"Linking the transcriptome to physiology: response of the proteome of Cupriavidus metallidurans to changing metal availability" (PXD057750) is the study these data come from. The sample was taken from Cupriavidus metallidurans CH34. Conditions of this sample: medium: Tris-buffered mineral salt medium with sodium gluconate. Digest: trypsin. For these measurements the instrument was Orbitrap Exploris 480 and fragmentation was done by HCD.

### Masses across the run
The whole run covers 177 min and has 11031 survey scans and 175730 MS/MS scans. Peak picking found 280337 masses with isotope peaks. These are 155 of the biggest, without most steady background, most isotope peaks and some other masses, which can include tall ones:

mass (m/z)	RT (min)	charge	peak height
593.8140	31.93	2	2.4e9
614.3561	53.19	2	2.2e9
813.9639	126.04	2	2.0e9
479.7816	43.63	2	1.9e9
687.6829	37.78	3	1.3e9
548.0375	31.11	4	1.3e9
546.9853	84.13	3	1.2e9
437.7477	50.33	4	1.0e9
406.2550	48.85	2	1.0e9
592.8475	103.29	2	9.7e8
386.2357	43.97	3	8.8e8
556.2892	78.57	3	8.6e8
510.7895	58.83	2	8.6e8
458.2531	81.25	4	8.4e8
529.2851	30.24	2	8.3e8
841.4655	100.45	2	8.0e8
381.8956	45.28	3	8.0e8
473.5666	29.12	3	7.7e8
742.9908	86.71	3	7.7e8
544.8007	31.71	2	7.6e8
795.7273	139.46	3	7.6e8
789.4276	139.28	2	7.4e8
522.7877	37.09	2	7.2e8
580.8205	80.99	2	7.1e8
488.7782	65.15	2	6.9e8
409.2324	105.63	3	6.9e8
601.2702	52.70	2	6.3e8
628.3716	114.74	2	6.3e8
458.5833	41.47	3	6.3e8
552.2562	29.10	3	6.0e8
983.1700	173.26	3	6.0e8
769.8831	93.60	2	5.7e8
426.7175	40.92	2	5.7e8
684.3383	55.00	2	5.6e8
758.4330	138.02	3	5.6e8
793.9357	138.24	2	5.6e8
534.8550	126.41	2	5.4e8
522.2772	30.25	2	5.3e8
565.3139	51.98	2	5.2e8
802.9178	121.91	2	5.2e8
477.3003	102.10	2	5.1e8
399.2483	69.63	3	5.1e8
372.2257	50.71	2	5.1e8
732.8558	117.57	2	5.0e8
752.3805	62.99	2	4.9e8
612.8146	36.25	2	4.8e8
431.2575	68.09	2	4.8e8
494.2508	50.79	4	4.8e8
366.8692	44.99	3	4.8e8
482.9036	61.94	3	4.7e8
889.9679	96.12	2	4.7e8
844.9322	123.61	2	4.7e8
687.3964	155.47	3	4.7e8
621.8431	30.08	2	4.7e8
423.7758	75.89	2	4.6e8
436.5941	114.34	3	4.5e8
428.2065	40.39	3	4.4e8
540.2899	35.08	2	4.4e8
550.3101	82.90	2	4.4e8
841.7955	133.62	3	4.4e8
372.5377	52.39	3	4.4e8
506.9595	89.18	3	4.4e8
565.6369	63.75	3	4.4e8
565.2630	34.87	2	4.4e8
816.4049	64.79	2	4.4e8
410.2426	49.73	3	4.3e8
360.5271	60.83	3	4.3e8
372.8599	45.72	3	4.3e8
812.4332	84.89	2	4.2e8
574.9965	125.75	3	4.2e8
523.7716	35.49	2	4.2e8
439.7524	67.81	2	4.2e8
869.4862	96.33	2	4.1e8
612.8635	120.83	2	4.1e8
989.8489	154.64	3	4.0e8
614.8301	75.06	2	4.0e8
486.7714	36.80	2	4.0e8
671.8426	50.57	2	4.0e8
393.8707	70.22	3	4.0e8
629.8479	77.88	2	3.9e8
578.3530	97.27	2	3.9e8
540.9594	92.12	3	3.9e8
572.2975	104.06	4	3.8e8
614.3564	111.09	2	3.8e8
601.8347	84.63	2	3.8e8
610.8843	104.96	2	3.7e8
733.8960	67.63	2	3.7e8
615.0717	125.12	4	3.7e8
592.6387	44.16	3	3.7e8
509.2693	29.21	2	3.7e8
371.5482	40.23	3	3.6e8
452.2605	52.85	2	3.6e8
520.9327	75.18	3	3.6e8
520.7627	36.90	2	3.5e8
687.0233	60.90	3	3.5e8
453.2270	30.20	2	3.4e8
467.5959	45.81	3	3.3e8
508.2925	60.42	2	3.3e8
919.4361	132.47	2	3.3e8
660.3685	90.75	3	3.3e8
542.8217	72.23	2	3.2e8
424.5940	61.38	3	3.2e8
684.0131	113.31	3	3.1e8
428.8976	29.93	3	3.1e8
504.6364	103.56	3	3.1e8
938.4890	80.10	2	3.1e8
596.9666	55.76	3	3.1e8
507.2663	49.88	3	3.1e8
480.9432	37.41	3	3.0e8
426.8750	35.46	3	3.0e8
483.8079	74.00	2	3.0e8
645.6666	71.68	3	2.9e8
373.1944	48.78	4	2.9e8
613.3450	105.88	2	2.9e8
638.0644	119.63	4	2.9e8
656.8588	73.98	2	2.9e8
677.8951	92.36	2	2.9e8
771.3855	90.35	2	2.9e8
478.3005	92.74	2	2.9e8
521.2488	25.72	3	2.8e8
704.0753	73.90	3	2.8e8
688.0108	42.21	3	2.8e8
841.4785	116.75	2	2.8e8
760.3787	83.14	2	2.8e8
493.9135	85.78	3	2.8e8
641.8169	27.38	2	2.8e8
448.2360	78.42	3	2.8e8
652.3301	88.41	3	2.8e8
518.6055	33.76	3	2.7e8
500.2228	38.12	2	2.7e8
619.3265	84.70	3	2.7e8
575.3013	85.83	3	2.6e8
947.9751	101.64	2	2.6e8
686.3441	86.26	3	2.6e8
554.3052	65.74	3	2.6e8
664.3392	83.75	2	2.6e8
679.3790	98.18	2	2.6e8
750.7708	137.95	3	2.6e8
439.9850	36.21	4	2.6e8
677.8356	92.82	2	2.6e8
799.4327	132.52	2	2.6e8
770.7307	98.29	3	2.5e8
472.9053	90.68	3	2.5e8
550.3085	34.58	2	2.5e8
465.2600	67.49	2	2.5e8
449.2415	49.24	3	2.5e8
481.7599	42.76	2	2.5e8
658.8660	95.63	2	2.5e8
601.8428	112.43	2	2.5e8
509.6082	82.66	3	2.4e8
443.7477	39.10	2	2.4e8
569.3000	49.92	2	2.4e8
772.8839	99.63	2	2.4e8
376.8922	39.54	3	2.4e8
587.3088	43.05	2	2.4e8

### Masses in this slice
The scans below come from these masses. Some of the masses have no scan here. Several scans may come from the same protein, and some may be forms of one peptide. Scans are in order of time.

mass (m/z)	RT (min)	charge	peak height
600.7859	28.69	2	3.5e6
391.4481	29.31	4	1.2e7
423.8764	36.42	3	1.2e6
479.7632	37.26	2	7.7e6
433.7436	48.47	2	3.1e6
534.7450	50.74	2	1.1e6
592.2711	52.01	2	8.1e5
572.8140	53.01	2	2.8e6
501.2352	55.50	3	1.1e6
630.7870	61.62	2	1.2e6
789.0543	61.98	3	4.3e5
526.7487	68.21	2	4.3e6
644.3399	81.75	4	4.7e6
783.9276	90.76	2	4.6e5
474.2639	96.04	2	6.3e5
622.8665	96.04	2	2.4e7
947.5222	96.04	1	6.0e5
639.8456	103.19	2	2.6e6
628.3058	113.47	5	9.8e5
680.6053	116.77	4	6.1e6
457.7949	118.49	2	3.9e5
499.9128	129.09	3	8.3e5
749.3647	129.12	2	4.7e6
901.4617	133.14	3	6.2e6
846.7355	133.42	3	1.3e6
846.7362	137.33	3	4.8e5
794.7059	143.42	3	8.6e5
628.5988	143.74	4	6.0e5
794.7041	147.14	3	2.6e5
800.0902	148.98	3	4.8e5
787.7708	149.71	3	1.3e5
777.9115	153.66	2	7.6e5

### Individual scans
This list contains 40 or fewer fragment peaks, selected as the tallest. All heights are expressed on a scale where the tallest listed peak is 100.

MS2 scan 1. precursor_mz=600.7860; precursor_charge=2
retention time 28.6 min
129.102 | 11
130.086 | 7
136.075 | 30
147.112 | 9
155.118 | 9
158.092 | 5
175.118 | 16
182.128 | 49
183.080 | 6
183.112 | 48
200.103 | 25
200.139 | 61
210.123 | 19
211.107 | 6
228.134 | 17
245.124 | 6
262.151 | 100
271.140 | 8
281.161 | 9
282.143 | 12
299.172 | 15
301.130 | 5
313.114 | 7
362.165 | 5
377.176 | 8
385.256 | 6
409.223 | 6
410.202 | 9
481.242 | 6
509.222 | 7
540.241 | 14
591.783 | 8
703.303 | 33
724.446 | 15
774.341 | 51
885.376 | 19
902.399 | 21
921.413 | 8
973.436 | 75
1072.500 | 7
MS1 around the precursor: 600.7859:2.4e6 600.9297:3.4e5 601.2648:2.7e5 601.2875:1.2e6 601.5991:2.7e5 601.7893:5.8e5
Peak annotations: y1 +R (175.118), y2 +S (262.151), y3 +D (377.176), y4 +Y (540.241), y5 +Y (703.303), y6 +A (774.341), y7 +Q (902.399), y8 +A (973.436), y9 +V (1072.500), b2 +QV (228.134), b3 +A (299.172), y1-NH3 (158.092), y2-NH3 (245.124), y7-NH3 (885.376), b2-H2O (210.123), b2-NH3 (211.107), b3-H2O (281.161), b3-NH3 (282.143), b4-H2O (409.223), b4-NH3 (410.202), b5-NH3 (481.242), b8-H2O (921.413), a2 (200.139), prec-H2O²⁺ (591.783), internal-AQ (200.103), internal-AQA (271.140), imm. Y (136.075)
Match: QVAQAYYDSR (secure, 99%)
Source protein: Glycine--tRNA ligase alpha subunit (glyQ, Q1LR92)

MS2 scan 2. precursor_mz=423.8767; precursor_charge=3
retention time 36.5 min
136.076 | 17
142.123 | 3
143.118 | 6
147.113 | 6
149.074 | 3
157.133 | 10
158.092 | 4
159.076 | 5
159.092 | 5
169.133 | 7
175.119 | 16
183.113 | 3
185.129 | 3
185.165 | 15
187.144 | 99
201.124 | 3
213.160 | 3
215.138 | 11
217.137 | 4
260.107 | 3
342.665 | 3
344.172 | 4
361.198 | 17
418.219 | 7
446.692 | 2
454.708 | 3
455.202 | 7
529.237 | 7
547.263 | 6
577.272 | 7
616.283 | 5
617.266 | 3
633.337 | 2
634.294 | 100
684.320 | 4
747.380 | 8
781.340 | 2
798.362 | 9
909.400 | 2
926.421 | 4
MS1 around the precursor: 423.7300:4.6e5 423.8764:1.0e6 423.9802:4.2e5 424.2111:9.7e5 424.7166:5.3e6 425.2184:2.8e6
Peak annotations: y1 +R (175.119), y2 +W (361.198), y3 +G (418.219), y4 +E (547.263), y5 +H (684.320), y5²⁺ (342.665), y6 +N (798.362), y7 +Q (926.421), y8²⁺ +M (529.237), b2 +VL (213.160), y1-NH3 (158.092), y2-NH3 (344.172), y6-NH3 (781.340), y7-NH3 (909.400), y7-H2O²⁺ (454.708), y7-NH3²⁺ (455.202), a2 (185.165), imm. W (159.092)
Match: VLMQNHEGWR (secure, 99%)
Source protein: SnoaL-like domain-containing protein (Rmet_0490, Q1LR50)

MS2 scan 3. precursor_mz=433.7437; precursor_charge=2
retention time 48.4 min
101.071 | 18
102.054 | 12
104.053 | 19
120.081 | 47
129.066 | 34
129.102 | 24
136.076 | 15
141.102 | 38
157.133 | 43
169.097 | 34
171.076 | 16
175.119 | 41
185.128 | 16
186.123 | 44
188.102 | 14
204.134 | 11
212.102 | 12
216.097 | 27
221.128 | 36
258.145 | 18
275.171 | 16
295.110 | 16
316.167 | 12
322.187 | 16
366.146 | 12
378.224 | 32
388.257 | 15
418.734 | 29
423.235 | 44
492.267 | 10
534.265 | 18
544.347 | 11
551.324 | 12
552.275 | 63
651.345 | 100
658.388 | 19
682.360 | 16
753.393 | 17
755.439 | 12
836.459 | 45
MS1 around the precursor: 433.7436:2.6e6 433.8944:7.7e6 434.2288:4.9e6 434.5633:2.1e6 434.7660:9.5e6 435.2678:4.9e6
Peak annotations: y2 +QK (275.171), y3 +L (388.257), y4 +Y (551.324), y5 +M (682.360), y6 +A (753.393), b2 +LA (185.128), b3 +M (316.167), y1-H2O (129.102), y2-NH3 (258.145), a2 (157.133), imm. Q (101.071), imm. M (104.053), imm. Y (136.076)
Match: LAMYLQK (secure, 99%)
Source protein: Glycine--tRNA ligase alpha subunit (glyQ, Q1LR92)

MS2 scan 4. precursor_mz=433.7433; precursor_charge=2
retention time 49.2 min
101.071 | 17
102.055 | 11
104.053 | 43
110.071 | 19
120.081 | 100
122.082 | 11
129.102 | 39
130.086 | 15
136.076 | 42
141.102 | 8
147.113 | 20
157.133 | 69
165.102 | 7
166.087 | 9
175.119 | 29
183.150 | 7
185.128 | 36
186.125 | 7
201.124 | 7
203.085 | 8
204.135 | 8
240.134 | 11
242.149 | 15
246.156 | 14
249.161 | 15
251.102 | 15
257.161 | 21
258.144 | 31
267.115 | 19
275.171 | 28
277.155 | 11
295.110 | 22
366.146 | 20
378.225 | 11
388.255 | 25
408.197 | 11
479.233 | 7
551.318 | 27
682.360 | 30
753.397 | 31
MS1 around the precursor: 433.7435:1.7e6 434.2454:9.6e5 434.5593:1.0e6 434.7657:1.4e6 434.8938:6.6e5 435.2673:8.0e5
Same precursor as scan 3. Shared peaks include scan 3's b2, y2, y3, y4, y5 and y6.
Peak annotations: y1 +K (147.113), y2 +Q (275.171), y3 +L (388.255), y4 +Y (551.318), y5 +M (682.360), y6 +A (753.397), b2 +LA (185.128), b4 +MY (479.233), y1-H2O (129.102), y1-NH3 (130.086), y2-H2O (257.161), y2-NH3 (258.144), a2 (157.133), internal-AM (203.085), internal-LQ (242.149), internal-YL-CO (249.161), internal-MY-CO (267.115), internal-YL (277.155), internal-MY (295.110), internal-AMY (366.146), internal-MYL (408.197), imm. Q (101.071), imm. M (104.053), imm. Y (136.076)
Match: LAMYLQK (secure, 99%)
Source protein: Glycine--tRNA ligase alpha subunit (glyQ, Q1LR92)

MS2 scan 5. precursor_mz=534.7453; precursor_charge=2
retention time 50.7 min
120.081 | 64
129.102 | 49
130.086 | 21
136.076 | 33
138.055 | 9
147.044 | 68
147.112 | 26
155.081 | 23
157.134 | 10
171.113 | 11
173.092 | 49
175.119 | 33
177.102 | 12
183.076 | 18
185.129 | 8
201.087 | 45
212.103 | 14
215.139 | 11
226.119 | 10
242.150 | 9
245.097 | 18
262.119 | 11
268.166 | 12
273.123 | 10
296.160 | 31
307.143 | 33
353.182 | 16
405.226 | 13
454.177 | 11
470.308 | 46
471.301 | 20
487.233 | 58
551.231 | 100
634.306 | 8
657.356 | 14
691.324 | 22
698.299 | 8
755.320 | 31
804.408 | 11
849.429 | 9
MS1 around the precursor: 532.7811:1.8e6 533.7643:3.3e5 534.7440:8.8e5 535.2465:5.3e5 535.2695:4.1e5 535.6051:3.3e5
Peak annotations: y1 +K (147.112), y2 +C[Carbamidomethyl] (307.143), y3 +M[Oxidation] (454.177), y4 +P (551.231), y5 +F (698.299), y6 +G (755.320), b2 +EA (201.087), y1-H2O (129.102), y1-NH3 (130.086), y4-CH4SO (487.233), y6-CH4SO (691.324), y7-CH4SO (804.408), b2-H2O (183.076), b3-H2O (296.160), b4-H2O (353.182), a2 (173.092), internal-AL-CO (157.134), internal-LG (171.113), internal-AL (185.129), internal-ALG (242.150), internal-PM[Oxidation] (245.097), imm. F (120.081)
Match: EALGFPM[Oxidation]C[Carbamidomethyl]K (secure, 99%)
Source protein: Glycine--tRNA ligase alpha subunit (glyQ, Q1LR92)

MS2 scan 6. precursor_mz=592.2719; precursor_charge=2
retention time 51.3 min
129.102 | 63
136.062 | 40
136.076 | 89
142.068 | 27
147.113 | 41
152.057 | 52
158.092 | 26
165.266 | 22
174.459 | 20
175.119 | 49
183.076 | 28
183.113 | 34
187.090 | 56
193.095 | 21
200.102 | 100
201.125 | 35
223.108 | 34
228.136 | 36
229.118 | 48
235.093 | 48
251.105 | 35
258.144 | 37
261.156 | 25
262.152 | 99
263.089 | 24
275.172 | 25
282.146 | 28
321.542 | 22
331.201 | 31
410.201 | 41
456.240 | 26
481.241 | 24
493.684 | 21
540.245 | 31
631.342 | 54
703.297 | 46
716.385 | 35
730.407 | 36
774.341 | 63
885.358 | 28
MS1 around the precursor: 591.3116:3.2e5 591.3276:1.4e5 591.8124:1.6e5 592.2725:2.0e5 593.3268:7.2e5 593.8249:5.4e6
Compared with scan 1, this peptide measures about 17.03 Da lighter. Recurring here: scan 1's y1, y2, y4, y5 and y6. Shifted by that mass: scan 1's b3 to 282.146.
Peak annotations: y1 +R (175.119), y2 +S (262.152), y4 +YD (540.245), y5 +Y (703.297), y6 +A (774.341), b3 +[Gln->pyro-Glu]-QVA (282.146), b4 +Q (410.201), b5 +A (481.241), y1-NH3 (158.092), b2-H2O (193.095), a2 (183.113), imm. Y (136.076)
Match: [Gln->pyro-Glu]-QVAQAYYDSR (secure, 99%)
Source protein: Glycine--tRNA ligase alpha subunit (glyQ, Q1LR92)

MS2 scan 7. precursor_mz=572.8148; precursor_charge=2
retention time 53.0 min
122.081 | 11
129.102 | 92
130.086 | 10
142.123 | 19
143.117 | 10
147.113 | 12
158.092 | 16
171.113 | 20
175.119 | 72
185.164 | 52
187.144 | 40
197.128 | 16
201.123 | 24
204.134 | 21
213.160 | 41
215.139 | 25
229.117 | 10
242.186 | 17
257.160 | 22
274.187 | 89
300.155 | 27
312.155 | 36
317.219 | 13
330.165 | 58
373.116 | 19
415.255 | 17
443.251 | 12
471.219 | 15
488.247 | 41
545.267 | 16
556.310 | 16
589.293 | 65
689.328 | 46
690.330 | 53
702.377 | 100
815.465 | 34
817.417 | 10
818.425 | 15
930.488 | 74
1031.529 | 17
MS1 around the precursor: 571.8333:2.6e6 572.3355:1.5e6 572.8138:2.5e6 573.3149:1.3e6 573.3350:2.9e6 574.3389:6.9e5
Peak annotations: y1 +R (175.119), y4 +PSE (488.247), y5 +T (589.293), y6 +I (702.377), y7 +I (815.465), y8 +D (930.488), y9 +T (1031.529), b2 +LT (215.139), b3 +D (330.165), b4 +I (443.251), y1-NH3 (158.092), y4-NH3 (471.219), b2-H2O (197.128), b3-H2O (312.155), a2 (187.144), a4 (415.255), internal-DI-CO (201.123), internal-DI (229.117)
Match: LTDIITPSER (secure, 99%)
Source protein: Flagellar motor switch protein FliN (fliN, Q1LCG8)

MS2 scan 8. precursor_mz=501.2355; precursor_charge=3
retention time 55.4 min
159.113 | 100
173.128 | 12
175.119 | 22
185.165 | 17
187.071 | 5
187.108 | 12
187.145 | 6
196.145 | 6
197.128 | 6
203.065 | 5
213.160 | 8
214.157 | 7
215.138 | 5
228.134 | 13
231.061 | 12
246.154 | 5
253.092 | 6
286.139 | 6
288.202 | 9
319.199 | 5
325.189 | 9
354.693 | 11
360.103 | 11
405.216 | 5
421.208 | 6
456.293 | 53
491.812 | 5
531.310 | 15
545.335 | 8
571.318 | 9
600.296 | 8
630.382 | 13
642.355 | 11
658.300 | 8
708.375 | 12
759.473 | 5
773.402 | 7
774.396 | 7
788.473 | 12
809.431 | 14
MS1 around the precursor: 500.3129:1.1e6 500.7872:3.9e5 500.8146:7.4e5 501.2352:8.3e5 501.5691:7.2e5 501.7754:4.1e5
Peak annotations: y1 +R (175.119), y2 +A (246.154), y4 +PI (456.293), y5 +D (571.318), y6 +H (708.375), y6²⁺ (354.693), y7 +T (809.431), y7²⁺ (405.216), y11²⁺ (658.300), b2 +SV (187.108), a2 (159.113), internal-DD-CO (203.065), internal-DD (231.061), internal-HD (253.092), internal-DDE (360.103)
Match: SVDDEFTHDPIAR (secure, 99%)
Source protein: Fe2+ transport system protein A (feoA, Q1LAS6)

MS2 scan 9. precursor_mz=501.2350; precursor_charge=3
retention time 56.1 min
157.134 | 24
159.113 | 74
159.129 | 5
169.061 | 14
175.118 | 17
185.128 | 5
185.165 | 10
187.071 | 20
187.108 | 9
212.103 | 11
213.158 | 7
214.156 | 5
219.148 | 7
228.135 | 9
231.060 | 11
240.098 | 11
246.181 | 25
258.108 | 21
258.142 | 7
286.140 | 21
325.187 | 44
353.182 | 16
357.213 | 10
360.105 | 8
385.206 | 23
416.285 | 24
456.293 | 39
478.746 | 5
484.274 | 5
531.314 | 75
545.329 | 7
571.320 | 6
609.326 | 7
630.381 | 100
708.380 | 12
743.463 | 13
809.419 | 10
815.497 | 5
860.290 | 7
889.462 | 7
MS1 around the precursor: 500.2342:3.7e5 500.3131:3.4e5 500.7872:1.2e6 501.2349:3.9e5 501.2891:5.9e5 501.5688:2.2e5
The same precursor as scan 8. Shared peaks include scan 8's b2, y1, y4, y5, y6 and y7.
Peak annotations: y1 +R (175.118), y4 +PIA (456.293), y5 +D (571.320), y6 +H (708.380), y7 +T (809.419), y8²⁺ +F (478.746), b2 +SV (187.108), a2 (159.113), internal-DDE (360.105)
Match: SVDDEFTHDPIAR (secure, 99%)
Source protein: Fe2+ transport system protein A (feoA, Q1LAS6)

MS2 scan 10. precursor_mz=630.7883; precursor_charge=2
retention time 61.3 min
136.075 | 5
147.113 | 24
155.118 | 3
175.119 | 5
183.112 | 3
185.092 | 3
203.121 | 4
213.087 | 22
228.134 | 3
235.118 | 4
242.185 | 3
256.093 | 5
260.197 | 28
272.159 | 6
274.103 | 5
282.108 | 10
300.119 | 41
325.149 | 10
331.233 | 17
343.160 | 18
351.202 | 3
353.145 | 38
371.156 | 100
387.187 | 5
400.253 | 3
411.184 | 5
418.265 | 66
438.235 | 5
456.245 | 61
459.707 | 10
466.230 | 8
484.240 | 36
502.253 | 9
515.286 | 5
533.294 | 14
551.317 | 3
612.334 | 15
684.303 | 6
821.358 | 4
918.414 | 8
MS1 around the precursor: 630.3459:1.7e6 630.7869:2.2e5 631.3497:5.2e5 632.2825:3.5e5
Peak annotations: no ion series assigned
Match: not identified

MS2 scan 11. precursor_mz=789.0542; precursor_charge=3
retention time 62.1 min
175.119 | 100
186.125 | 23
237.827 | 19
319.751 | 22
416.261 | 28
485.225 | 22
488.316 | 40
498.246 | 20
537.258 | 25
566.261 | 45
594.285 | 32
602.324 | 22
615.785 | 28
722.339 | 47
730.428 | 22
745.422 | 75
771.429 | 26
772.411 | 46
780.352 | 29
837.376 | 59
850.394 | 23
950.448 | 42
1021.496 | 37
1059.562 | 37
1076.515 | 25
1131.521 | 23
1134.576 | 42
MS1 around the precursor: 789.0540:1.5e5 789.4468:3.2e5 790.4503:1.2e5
Peak annotations: y1 +R (175.119), y5 (537.258), y6 +G (594.285), y7 +Q (722.339), y8 +D (837.376), y9 +L (950.448), y10 +A (1021.496), y11 +L (1134.576), b10 (1131.521), b10²⁺ (566.261), b11²⁺ +V (615.785)
Match: TSTTSHQPQYVLALDQGTSSSR isolated at M+1 (probable, 90%)
Source protein: Glycerol kinase (glpK, Q1LL59)

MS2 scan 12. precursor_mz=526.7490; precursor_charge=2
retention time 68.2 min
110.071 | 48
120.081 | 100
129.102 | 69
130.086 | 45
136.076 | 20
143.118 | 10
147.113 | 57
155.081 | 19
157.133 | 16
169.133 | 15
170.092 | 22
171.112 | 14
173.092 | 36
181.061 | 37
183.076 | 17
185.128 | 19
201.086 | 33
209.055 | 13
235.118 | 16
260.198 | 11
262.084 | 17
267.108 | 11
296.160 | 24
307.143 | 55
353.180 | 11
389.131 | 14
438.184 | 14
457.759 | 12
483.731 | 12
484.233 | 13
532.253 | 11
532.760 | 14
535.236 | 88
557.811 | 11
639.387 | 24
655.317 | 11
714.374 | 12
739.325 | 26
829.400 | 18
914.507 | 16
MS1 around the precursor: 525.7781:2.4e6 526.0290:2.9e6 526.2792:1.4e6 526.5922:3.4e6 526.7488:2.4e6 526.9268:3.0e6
Against scan 5, this peptide measures about 15.99 Da lighter. The peaks in common include that scan's b2, y1 and y2. Moved by the same mass: that scan's y3 to 438.184, y4 to 535.236, y6 to 739.325.
Peak annotations: y1 +K (147.113), y2 +C[Carbamidomethyl] (307.143), y3 +M (438.184), y4 +P (535.236), y6 +GF (739.325), b2 +EA (201.086), y1-H2O (129.102), y1-NH3 (130.086), b2-H2O (183.076), b3-H2O (296.160), b4-H2O (353.180), a2 (173.092), internal-LG-CO (143.118), internal-AL-CO (157.133), internal-LG (171.112), internal-AL (185.128), internal-PMC[Carbamidomethyl] (389.131), imm. F (120.081)
Match: EALGFPMC[Carbamidomethyl]K (secure, 99%)
Source protein: Glycine--tRNA ligase alpha subunit (glyQ, Q1LR92)

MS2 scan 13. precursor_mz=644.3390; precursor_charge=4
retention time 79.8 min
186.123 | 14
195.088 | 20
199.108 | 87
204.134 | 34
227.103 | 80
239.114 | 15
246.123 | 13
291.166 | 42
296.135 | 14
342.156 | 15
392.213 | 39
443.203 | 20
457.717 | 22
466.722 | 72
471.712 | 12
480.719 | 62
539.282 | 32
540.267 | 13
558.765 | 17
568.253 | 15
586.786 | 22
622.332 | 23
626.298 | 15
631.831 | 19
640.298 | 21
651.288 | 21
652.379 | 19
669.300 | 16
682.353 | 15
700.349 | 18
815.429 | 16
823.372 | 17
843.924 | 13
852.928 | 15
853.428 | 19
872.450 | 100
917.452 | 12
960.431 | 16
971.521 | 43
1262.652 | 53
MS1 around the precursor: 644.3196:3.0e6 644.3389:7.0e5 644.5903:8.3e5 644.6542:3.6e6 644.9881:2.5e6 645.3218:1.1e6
Peak annotations: y6 (622.332), b11²⁺ (586.786), b13²⁺ +VQ (700.349)
Match: LAHIHC[Carbamidomethyl]SPANAVQVAAVAAAPGQALH (uncertain, 60%)
Source protein: SnoaL-like domain-containing protein (Rmet_0490, Q1LR50), if the peptide is right

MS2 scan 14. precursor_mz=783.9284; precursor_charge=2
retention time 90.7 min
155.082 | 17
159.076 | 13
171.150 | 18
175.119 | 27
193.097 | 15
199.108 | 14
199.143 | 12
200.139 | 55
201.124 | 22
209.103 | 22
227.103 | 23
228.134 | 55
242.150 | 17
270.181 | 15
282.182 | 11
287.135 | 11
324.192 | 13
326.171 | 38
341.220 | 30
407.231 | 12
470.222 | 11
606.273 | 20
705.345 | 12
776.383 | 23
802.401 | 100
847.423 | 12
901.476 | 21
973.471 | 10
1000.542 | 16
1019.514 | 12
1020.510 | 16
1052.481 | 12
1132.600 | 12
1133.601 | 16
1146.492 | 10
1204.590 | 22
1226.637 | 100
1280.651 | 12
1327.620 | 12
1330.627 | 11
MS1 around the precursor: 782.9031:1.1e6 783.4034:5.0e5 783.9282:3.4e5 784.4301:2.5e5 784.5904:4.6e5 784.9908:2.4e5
Peak annotations: y1 +R (175.119), y8 (802.401), y9 +V (901.476), y10 +V (1000.542), y12 +PE (1226.637), b2 +NL (228.134), b3 +L (341.220), b3-NH3 (324.192), a2 (200.139), internal-VV-CO (171.150), internal-PE-CO (199.108), internal-VV (199.143), internal-PE (227.103), internal-PEV (326.171)
Match: NLLPEVVPSSGEVAR (secure, 99%)
Source protein: Glycerol kinase (glpK, Q1LL59)

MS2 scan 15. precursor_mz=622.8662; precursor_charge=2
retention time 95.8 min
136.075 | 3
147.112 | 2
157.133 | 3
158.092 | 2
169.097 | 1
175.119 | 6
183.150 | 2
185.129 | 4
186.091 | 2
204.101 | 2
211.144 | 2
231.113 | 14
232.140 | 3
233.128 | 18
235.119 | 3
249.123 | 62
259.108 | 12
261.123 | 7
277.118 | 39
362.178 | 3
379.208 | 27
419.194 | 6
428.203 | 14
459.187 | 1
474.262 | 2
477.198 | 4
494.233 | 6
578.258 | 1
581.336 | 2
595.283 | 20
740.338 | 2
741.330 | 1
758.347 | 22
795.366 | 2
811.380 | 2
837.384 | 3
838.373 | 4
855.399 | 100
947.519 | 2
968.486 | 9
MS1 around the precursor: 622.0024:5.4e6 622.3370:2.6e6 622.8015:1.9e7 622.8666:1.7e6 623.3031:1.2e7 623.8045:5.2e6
Peak annotations: y1 +K (147.112), y8 (947.519), y8²⁺ (474.262), b2 +LA (185.129), a2 (157.133), imm. Y (136.075)
Match: LALPAYEQVLK (probable, 90%)
Source protein: Glycine--tRNA ligase alpha subunit (glyQ, Q1LR92)
Looks chimeric with: EFLPYTDFGR [z=2] - y1 (175.119), y2 (232.140), b2 (277.118), y3 (379.208), y4 (494.233), y5 (595.283), y6 (758.347), y7 (855.399), y8 (968.486)

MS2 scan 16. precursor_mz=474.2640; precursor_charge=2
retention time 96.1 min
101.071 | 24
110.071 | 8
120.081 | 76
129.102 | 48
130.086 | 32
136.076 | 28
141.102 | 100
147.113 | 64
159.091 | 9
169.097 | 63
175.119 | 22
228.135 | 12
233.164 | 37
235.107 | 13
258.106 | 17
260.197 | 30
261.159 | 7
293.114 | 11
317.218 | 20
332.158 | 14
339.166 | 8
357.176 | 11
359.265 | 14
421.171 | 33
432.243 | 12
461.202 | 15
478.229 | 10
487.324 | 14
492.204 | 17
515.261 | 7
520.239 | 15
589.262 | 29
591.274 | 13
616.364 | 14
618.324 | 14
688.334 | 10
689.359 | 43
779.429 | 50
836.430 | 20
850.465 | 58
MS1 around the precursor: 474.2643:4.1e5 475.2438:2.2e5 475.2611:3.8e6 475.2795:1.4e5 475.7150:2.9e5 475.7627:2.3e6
Peak annotations: y1 +K (147.113), y2 +L (260.197), y3 +V (359.265), y4 +Q (487.324), y5 +E (616.364), y6 +Y (779.429), y7 +A (850.465), b2 +PA (169.097), b3 +Y (332.158), b4 +E (461.202), b5 +Q (589.262), b6 +V (688.334), y1-H2O (129.102), y1-NH3 (130.086), a2 (141.102), internal-QV (228.135), internal-AY (235.107), internal-EQ (258.106), internal-YE (293.114), internal-EQV-H2O (339.166), internal-EQV (357.176), internal-YEQ (421.171), internal-YEQV (520.239), imm. Q (101.071), imm. Y (136.076)
Match: PAYEQVLK (secure, 99%)
Source protein: Glycine--tRNA ligase alpha subunit (glyQ, Q1LR92)

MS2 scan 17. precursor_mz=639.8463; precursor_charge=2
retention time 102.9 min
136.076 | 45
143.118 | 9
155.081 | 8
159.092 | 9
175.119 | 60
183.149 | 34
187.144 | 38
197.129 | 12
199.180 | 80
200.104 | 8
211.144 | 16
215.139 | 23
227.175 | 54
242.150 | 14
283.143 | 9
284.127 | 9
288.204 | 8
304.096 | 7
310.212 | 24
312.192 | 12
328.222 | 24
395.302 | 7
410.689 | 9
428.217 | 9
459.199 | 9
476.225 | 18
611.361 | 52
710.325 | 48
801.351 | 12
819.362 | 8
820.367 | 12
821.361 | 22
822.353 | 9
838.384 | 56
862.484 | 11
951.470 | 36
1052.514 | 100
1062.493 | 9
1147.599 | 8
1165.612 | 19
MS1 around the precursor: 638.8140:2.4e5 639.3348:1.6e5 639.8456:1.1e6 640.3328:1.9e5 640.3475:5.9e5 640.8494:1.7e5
Peak annotations: y1 +R (175.119), y3 +WD (476.225), y5 +AY (710.325), y6 +Q (838.384), y7 +L (951.470), y8 +T (1052.514), b2 +IL (227.175), b3 +T (328.222), y3-NH3 (459.199), y6-H2O (820.367), y6-NH3 (821.361), y6-H2O²⁺ (410.689), y9-H2O (1147.599), b3-H2O (310.212), a2 (199.180), internal-LT-CO (187.144), internal-LT-H2O (197.129), internal-QA (200.104), internal-LT (215.139), internal-LQ (242.150), imm. Y (136.076), imm. W (159.092)
Match: ILTLQAYWDR (secure, 99%)
Source protein: Glycine--tRNA ligase alpha subunit (glyQ, Q1LR92)

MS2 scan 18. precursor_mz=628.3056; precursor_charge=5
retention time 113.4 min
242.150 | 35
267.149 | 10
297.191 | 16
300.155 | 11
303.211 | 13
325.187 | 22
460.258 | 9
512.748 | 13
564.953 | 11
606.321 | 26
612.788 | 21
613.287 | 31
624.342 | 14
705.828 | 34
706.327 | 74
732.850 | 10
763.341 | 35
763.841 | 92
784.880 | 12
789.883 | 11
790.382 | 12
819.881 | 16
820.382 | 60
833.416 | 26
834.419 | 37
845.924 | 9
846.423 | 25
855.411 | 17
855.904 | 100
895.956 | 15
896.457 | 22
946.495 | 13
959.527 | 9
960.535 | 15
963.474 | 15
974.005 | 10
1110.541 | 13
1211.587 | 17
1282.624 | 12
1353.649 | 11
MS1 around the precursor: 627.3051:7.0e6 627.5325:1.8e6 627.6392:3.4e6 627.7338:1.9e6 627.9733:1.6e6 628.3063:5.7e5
Peak annotations: no ion series assigned
Match: none found

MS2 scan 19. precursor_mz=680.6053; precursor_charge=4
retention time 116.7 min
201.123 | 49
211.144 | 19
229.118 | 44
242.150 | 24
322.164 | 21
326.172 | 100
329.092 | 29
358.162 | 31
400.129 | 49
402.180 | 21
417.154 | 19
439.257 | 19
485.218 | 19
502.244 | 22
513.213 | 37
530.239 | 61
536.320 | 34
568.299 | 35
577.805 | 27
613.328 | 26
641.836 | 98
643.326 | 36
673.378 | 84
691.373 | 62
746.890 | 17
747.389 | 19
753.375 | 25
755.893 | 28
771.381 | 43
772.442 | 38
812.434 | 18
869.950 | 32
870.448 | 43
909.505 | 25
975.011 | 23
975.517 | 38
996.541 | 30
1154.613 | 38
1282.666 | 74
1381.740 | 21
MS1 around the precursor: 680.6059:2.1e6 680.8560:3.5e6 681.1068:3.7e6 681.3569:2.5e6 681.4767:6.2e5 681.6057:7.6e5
Peak annotations: y4 (536.320), y5 +H (673.378), y6 +V (772.442), y7 +H (909.505), y8 +S (996.541), y10 +GT (1154.613), y10²⁺ (577.805), y11²⁺ +A (613.328), y12 +G (1282.666), y12²⁺ (641.836), y13 +V (1381.740), y13²⁺ (691.373), y14²⁺ +E (755.893), y15²⁺ +L (812.434), y16²⁺ +D (869.950), y18²⁺ +PI (975.011), b4 (417.154), b5 +L (530.239), b6 +L (643.326), b7 +Q (771.381), y14-H2O²⁺ (746.890), y14-NH3²⁺ (747.389), b3-NH3 (329.092), b4-NH3 (400.129), b5-NH3 (513.213), b7-H2O (753.375), a5 (502.244), internal-ID-CO (201.123), internal-PI (211.144), internal-ID (229.118), internal-LQ (242.150), internal-PID (326.172), internal-DLE (358.162), internal-GC[Carbamidomethyl]AL (402.180), internal-PIDL (439.257), internal-PIDLE (568.299), y16²⁺ M+1 (870.448), y18²⁺ M+1 (975.517)
Match: QGC[Carbamidomethyl]ALLQPIDLEVGAGTSHVHTFLR (secure, 99%)
Source protein: Glycine--tRNA ligase alpha subunit (glyQ, Q1LR92)

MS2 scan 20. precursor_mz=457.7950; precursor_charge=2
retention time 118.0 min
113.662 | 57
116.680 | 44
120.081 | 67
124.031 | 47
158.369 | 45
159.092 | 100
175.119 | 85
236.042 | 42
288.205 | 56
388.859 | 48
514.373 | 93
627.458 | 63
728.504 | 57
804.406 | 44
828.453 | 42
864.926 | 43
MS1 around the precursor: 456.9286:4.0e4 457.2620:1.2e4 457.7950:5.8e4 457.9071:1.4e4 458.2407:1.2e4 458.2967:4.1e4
Peak annotations: y1 +R (175.119), y2 +L (288.205), y4 +LI (514.373), y5 +I (627.458), y6 +T (728.504), imm. W (159.092)
Match: WTILILR (secure, 99%)
Source protein: Transcriptional regulator (Rmet_4816, Q1LDU8)

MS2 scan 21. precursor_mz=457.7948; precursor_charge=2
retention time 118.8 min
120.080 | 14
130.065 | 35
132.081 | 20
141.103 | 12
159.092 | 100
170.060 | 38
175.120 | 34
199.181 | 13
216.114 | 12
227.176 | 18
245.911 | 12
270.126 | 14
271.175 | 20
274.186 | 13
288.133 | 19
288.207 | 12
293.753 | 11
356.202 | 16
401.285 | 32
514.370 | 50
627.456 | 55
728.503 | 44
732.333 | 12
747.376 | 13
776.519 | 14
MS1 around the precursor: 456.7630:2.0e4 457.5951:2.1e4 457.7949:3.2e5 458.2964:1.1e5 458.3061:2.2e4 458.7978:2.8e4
The same precursor as scan 20. Shared peaks include that scan's y1, y2, y4, y5 and y6.
Peak annotations: y1 +R (175.120), y2 +L (288.207), y3 +I (401.285), y4 +L (514.370), y5 +I (627.456), y6 +T (728.503), b2 +WT (288.133), y2-NH3 (271.175), b2-H2O (270.126), internal-IL-CO (199.181), internal-IL (227.176), imm. W (159.092)
Match: WTILILR (secure, 99%)
Source protein: Transcriptional regulator (Rmet_4816, Q1LDU8)

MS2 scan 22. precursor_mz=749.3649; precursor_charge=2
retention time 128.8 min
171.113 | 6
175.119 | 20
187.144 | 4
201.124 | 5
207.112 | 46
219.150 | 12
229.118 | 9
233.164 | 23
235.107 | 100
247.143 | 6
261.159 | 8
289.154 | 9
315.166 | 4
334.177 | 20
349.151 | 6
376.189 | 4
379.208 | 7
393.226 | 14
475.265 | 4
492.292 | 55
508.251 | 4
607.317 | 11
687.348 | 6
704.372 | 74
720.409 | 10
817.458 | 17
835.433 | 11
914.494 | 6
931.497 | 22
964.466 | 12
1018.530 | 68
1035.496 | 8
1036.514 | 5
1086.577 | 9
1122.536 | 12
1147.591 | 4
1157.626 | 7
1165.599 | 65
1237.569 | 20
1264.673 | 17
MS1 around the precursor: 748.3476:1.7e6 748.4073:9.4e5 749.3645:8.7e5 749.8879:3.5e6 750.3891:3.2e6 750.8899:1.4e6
Peak annotations: y1 +R (175.119), y3 +AF (393.226), y4 +D (508.251), y5 +V (607.317), y6 +I (720.409), y7 +D (835.433), y8 +E (964.466), y9 +A (1035.496), y10 +S (1122.536), y11 +D (1237.569), b2 +LF (261.159), b3 +D (376.189), a2 (233.164)
Match: LFDSAEDIVDAFR (secure, 99%)
Source protein: SnoaL-like domain-containing protein (Rmet_0490, Q1LR50)

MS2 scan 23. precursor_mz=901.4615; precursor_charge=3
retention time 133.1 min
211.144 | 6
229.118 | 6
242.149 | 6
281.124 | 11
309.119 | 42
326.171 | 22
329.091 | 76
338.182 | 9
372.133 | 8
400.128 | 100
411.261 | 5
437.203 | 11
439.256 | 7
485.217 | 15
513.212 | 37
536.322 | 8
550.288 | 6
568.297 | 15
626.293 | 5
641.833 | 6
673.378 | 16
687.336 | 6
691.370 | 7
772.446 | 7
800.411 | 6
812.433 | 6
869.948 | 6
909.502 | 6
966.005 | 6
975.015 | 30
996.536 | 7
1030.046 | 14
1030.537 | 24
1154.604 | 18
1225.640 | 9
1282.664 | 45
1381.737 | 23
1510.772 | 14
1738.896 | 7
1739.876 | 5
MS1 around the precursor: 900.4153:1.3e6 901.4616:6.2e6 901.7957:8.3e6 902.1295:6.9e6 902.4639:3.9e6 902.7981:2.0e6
Against scan 19, this peptide measures about 17.03 Da lighter. Shared peaks include that scan's y10, y12, y12²⁺, y13, y13²⁺, y15²⁺, y16²⁺ and y18²⁺. Moved by the same mass: scan 19's b4 to 400.128, b5 to 513.212, b6 to 626.293.
Peak annotations: y4 (536.322), y5 +H (673.378), y6 +V (772.446), y7 +H (909.502), y8 +S (996.536), y10 +GT (1154.604), y11 +A (1225.640), y12 +G (1282.664), y12²⁺ (641.833), y13 +V (1381.737), y13²⁺ (691.370), y14 +E (1510.772), y15²⁺ +L (812.433), y16 +D (1738.896), y16²⁺ (869.948), y18²⁺ +PI (975.015), b3 +[Gln->pyro-Glu]-QGC[Carbamidomethyl] (329.091), b4 +A (400.128), b5 +L (513.212), b6 +L (626.293), y18-H2O²⁺ (966.005), y19-H2O²⁺ (1030.046), y19-NH3²⁺ (1030.537), a4 (372.133), a5 (485.217), internal-PI (211.144), internal-ID (229.118), internal-LQ (242.149), internal-PID (326.171), internal-VHT (338.182), internal-PIDL (439.256), internal-PIDLE (568.297)
Match: [Gln->pyro-Glu]-QGC[Carbamidomethyl]ALLQPIDLEVGAGTSHVHTFLR (secure, 99%)
Source protein: Glycine--tRNA ligase alpha subunit (glyQ, Q1LR92)

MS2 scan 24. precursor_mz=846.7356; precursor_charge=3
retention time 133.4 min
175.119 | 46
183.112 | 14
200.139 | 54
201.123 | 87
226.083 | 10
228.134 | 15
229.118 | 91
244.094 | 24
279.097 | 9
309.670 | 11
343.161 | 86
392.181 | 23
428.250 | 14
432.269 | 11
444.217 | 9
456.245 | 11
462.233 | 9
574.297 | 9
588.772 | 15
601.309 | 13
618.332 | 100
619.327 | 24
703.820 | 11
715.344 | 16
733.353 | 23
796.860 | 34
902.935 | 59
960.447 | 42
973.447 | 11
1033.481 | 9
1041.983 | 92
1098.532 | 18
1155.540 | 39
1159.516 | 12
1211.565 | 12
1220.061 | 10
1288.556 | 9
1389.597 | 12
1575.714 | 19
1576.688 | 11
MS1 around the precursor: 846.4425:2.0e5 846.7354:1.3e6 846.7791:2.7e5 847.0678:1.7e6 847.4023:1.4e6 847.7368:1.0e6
Peak annotations: y1 +R (175.119), y3 +TR (432.269), y5 +GE (618.332), y5²⁺ (309.670), y6 +N[Deamidated] (733.353), y9²⁺ +WQE (588.772), y11²⁺ +TE (703.820), y12²⁺ +W (796.860), y14²⁺ +LV (902.935), y15²⁺ +D (960.447), y16²⁺ +Y (1041.983), y17²⁺ +I (1098.532), y18²⁺ +N (1155.540), y19²⁺ +E (1220.061), b2 +VE (229.118), b3 +N (343.161), b4 +I (456.245), y6-H2O (715.344), y9-NH3 (1159.516), y10-NH3 (1288.556), y11-NH3 (1389.597), a2 (201.123), a4 (428.250), internal-NI-CO (200.139), internal-EN-H2O (226.083), internal-NI (228.134), internal-EN (244.094), internal-YD (279.097), internal-IYD (392.181), internal-GETR (444.217)
Match: VENIYDLVWTEWQEN[Deamidated]GETRR (secure, 98%)
Source protein: Glycine--tRNA ligase alpha subunit (glyQ, Q1LR92)

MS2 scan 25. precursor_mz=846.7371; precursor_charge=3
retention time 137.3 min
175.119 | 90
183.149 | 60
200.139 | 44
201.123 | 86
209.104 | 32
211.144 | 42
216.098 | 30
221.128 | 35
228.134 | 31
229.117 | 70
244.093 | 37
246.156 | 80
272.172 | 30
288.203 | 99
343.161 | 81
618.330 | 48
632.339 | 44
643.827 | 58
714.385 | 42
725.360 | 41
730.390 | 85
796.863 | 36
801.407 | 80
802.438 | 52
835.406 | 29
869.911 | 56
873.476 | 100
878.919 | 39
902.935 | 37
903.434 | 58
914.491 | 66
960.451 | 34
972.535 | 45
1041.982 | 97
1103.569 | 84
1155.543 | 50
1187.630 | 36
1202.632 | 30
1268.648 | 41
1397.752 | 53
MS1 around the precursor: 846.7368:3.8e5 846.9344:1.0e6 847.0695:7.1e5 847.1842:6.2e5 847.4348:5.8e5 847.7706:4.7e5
The same precursor as scan 24, but 4 min later. Recurring here: scan 24's b3, y1, y5, y12²⁺, y14²⁺, y15²⁺, y16²⁺ and y18²⁺.
Peak annotations: y1 +R (175.119), y5 (618.330), y12²⁺ (796.863), y14²⁺ +LV (902.935), y15²⁺ +D (960.451), y16²⁺ +Y (1041.982), y18²⁺ +NI (1155.543), b2 +VE (229.117), b3 +N (343.161), a2 (201.123), y14²⁺ M+1 (903.434)
Match: VENIYDLVWTEWQEN[Deamidated]GETRR (probable, 85%)
Source protein: Glycine--tRNA ligase alpha subunit (glyQ, Q1LR92)

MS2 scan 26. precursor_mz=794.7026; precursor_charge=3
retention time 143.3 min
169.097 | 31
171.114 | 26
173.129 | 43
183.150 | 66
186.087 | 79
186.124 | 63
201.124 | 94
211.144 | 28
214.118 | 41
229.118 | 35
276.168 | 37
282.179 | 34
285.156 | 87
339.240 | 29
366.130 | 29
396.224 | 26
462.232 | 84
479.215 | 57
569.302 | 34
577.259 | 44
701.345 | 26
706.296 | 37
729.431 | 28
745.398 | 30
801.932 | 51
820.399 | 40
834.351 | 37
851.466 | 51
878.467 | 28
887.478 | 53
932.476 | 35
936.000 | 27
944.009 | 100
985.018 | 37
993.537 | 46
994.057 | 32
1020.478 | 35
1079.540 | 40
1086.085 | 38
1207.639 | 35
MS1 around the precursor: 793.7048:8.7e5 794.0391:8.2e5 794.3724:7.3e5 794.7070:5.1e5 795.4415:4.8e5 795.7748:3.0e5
Against scan 24, the neutral mass is about 156.10 Da lighter. Recurring here: scan 24's b2. Shifted by that mass, divided by the ion's charge: that scan's y3 to 276.168 (y2 here), y5 to 462.232 (y4 here), y6 to 577.259 (y5 here), y17²⁺ to 1020.478 (y16²⁺ here).
Peak annotations: y2 +TR (276.168), y4 +GE (462.232), y5 +N[Deamidated] (577.259), y6 +E (706.296), y7 +Q (834.351), y16²⁺ (1020.478), b2 +VE (229.118), a2 (201.124)
Match: VENIYDLVWTEWQEN[Deamidated]GETR (probable, 90%)
Source protein: Glycine--tRNA ligase alpha subunit (glyQ, Q1LR92)

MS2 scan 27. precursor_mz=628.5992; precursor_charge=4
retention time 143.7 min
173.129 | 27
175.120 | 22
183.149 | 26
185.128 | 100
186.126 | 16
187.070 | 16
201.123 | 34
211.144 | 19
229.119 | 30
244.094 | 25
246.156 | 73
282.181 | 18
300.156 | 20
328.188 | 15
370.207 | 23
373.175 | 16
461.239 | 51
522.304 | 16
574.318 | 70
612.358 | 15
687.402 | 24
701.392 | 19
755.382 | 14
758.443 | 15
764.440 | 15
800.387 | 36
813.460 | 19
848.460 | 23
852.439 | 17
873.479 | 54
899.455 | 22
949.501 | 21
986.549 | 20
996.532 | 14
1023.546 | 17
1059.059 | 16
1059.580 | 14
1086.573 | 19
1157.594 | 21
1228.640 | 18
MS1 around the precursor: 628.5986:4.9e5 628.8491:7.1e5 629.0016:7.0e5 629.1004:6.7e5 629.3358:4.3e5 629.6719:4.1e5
Peak annotations: y1 +R (175.120), y2 +A (246.156), y6 (701.392), y7 +F (848.460), y8 +T (949.501), y9 +H (1086.573), y10 +A (1157.594), y11 +A (1228.640), y14²⁺ +VLK[Carbamidomethyl] (813.460), y17²⁺ +YEQ (1023.546), y18²⁺ +A (1059.059), b2 +LA (185.128), internal-ALP (282.181), internal-LDA (300.156)
Match: LALPAYEQVLK[Carbamidomethyl]AAHTFNLLDAR (favoured, 70%)
Source protein: Glycine--tRNA ligase alpha subunit (glyQ, Q1LR92), if the peptide is right

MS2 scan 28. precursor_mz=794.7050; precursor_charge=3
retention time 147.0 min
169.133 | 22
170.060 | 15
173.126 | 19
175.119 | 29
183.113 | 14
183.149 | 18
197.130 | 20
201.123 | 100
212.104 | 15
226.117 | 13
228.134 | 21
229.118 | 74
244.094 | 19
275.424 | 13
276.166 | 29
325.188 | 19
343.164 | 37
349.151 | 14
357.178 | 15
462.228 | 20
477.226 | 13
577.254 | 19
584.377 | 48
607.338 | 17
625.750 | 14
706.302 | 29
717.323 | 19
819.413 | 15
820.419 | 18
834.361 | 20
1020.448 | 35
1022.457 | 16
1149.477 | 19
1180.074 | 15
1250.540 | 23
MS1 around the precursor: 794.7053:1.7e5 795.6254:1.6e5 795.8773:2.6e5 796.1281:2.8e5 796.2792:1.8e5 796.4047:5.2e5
Same precursor as scan 26, but 4 min later. Recurring here: that scan's b2, y2, y4, y5, y6 and y7.
Peak annotations: y1 +R (175.119), y2 +T (276.166), y4 +GE (462.228), y5 +N[Deamidated] (577.254), y6 +E (706.302), y7 +Q (834.361), y8 +W (1020.448), y9 +E (1149.477), y10 +T (1250.540), b2 +VE (229.118), b3 +N (343.164), a2 (201.123), internal-NI (228.134), internal-EN (244.094), internal-ENI (357.178)
Match: VENIYDLVWTEWQEN[Deamidated]GETR (probable, 90%)
Source protein: Glycine--tRNA ligase alpha subunit (glyQ, Q1LR92)

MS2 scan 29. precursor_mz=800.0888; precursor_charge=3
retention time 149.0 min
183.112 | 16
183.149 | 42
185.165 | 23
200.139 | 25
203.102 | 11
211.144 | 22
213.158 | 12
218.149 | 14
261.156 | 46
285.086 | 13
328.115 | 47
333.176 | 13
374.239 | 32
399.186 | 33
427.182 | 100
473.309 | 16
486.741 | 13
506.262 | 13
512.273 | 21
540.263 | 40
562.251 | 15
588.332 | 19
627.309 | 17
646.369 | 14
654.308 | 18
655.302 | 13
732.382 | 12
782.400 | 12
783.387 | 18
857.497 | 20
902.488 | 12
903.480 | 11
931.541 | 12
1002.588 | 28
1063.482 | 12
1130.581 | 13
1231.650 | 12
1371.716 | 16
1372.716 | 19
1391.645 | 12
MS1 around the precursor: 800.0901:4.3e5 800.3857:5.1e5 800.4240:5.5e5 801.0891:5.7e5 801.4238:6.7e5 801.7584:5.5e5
Peak annotations: y3 +GEK (333.176), y6 +SLI (646.369), y9 +ATL (931.541), y10 +A (1002.588), y17²⁺ (903.480), b2 +TT (203.102)
Match: TTPPPVDLTNC[Carbamidomethyl]SIAATLSLIGEK (probable, 90%)
Source protein: Transcriptional regulator (Rmet_4816, Q1LDU8)

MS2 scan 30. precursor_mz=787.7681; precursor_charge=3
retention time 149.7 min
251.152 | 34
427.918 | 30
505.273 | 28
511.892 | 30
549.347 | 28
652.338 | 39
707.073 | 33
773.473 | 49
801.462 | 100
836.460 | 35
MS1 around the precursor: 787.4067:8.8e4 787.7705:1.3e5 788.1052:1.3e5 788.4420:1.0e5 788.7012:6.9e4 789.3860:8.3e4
Peak annotations: y5 (505.273), y6 +F (652.338), y8 +IA (836.460), b7 (801.462)
Match: LRDLGFVPGETVQIIAFGPFGK (uncertain, 60%)
Source protein: Fe2+ transport system protein A (feoA, Q1LAS6), if the peptide is right

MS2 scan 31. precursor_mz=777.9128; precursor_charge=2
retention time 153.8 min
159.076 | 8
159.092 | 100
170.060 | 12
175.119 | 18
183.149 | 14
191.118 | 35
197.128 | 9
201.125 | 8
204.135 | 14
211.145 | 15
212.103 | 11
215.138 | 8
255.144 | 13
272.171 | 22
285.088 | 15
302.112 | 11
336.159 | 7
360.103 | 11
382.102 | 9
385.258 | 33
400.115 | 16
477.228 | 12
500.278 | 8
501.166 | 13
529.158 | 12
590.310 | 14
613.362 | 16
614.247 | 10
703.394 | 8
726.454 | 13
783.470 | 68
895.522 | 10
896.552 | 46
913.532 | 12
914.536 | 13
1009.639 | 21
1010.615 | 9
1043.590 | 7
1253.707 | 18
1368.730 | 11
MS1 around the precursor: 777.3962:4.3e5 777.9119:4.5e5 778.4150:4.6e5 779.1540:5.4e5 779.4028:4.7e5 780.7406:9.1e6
Peak annotations: y1 +R (175.119), y2 +P (272.171), y3 +I (385.258), y4 +D (500.278), y5 +L (613.362), y6 +L (726.454), y7 +G (783.470), y8 +L (896.552), y9 +L (1009.639), y11 +DE (1253.707), y12 +D (1368.730), b2 +WD (302.112), y2-NH3 (255.144), internal-IP-CO (183.149), internal-IP (211.145), internal-DDE (360.103), imm. W (159.092)
Match: WDDELLGLLDIPR (secure, 99%)
Source protein: Glycerol kinase (glpK, Q1LL59)

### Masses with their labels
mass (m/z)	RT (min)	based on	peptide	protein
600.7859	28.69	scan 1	QVAQAYYDSR	glyQ
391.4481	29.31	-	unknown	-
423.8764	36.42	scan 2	VLMQNHEGWR	SnoaL-like domain-containing protein (Q1LR50)
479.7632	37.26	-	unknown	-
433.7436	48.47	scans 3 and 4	LAMYLQK	glyQ
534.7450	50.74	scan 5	EALGFPM[Oxidation]C[Carbamidomethyl]K	glyQ
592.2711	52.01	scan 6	[Gln->pyro-Glu]-QVAQAYYDSR	glyQ
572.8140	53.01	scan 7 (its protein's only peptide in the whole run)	LTDIITPSER	fliN (rests on one peptide)
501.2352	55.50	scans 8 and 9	SVDDEFTHDPIAR	feoA
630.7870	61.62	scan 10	unknown	-
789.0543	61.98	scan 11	TSTTSHQPQYVLALDQGTSSSR isolated at M+1	glpK
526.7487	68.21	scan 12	EALGFPMC[Carbamidomethyl]K	glyQ
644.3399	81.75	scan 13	LAHIHC[Carbamidomethyl]SPANAVQVAAVAAAPGQALH (uncertain)	SnoaL-like domain-containing protein (Q1LR50), if the peptide is right
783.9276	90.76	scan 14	NLLPEVVPSSGEVAR	glpK
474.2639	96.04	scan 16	PAYEQVLK	glyQ
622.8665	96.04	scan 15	LALPAYEQVLK	glyQ
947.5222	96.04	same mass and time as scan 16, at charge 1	PAYEQVLK	glyQ
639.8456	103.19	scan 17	ILTLQAYWDR	glyQ
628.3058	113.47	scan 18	unknown	-
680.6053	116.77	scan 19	QGC[Carbamidomethyl]ALLQPIDLEVGAGTSHVHTFLR	glyQ
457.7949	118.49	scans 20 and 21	WTILILR	Transcriptional regulator (Q1LDU8)
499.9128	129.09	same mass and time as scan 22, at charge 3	LFDSAEDIVDAFR	SnoaL-like domain-containing protein (Q1LR50)
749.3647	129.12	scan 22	LFDSAEDIVDAFR	SnoaL-like domain-containing protein (Q1LR50)
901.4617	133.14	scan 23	[Gln->pyro-Glu]-QGC[Carbamidomethyl]ALLQPIDLEVGAGTSHVHTFLR	glyQ
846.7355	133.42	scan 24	VENIYDLVWTEWQEN[Deamidated]GETRR	glyQ
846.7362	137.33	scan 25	VENIYDLVWTEWQEN[Deamidated]GETRR	glyQ
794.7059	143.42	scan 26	VENIYDLVWTEWQEN[Deamidated]GETR	glyQ
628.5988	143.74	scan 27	LALPAYEQVLK[Carbamidomethyl]AAHTFNLLDAR (uncertain)	glyQ, if the peptide is right
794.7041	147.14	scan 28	VENIYDLVWTEWQEN[Deamidated]GETR	glyQ
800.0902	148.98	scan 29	TTPPPVDLTNC[Carbamidomethyl]SIAATLSLIGEK	Transcriptional regulator (Q1LDU8)
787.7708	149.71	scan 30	LRDLGFVPGETVQIIAFGPFGK (uncertain)	feoA, if the peptide is right
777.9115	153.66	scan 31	WDDELLGLLDIPR	glpK

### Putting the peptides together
- Scans 1, 3, 4, 5, 6, 12, 15, 16, 17, 19, 23, 24, 25, 26 and 28: 9 peptides of Glycine--tRNA ligase alpha subunit (glyQ, Q1LR92). These scans cover residues 8-42, 165-191, 252-262 and 294-312 of its 317 residues. Scan 27 may belong here too.
- Scans 2 and 22: 2 peptides of SnoaL-like domain-containing protein (Rmet_0490, Q1LR50). These scans cover residues 7-19 and 111-120 of its 146 residues. Scan 13 may belong here too.
- Scans 11, 14 and 31: 3 peptides of Glycerol kinase (glpK, Q1LL59). These scans cover residues 2-23 and 205-232 of its 510 residues.
- Scans 20, 21 and 29: 2 peptides of Transcriptional regulator (Rmet_4816, Q1LDU8). These scans cover residues 11-40 of its 165 residues.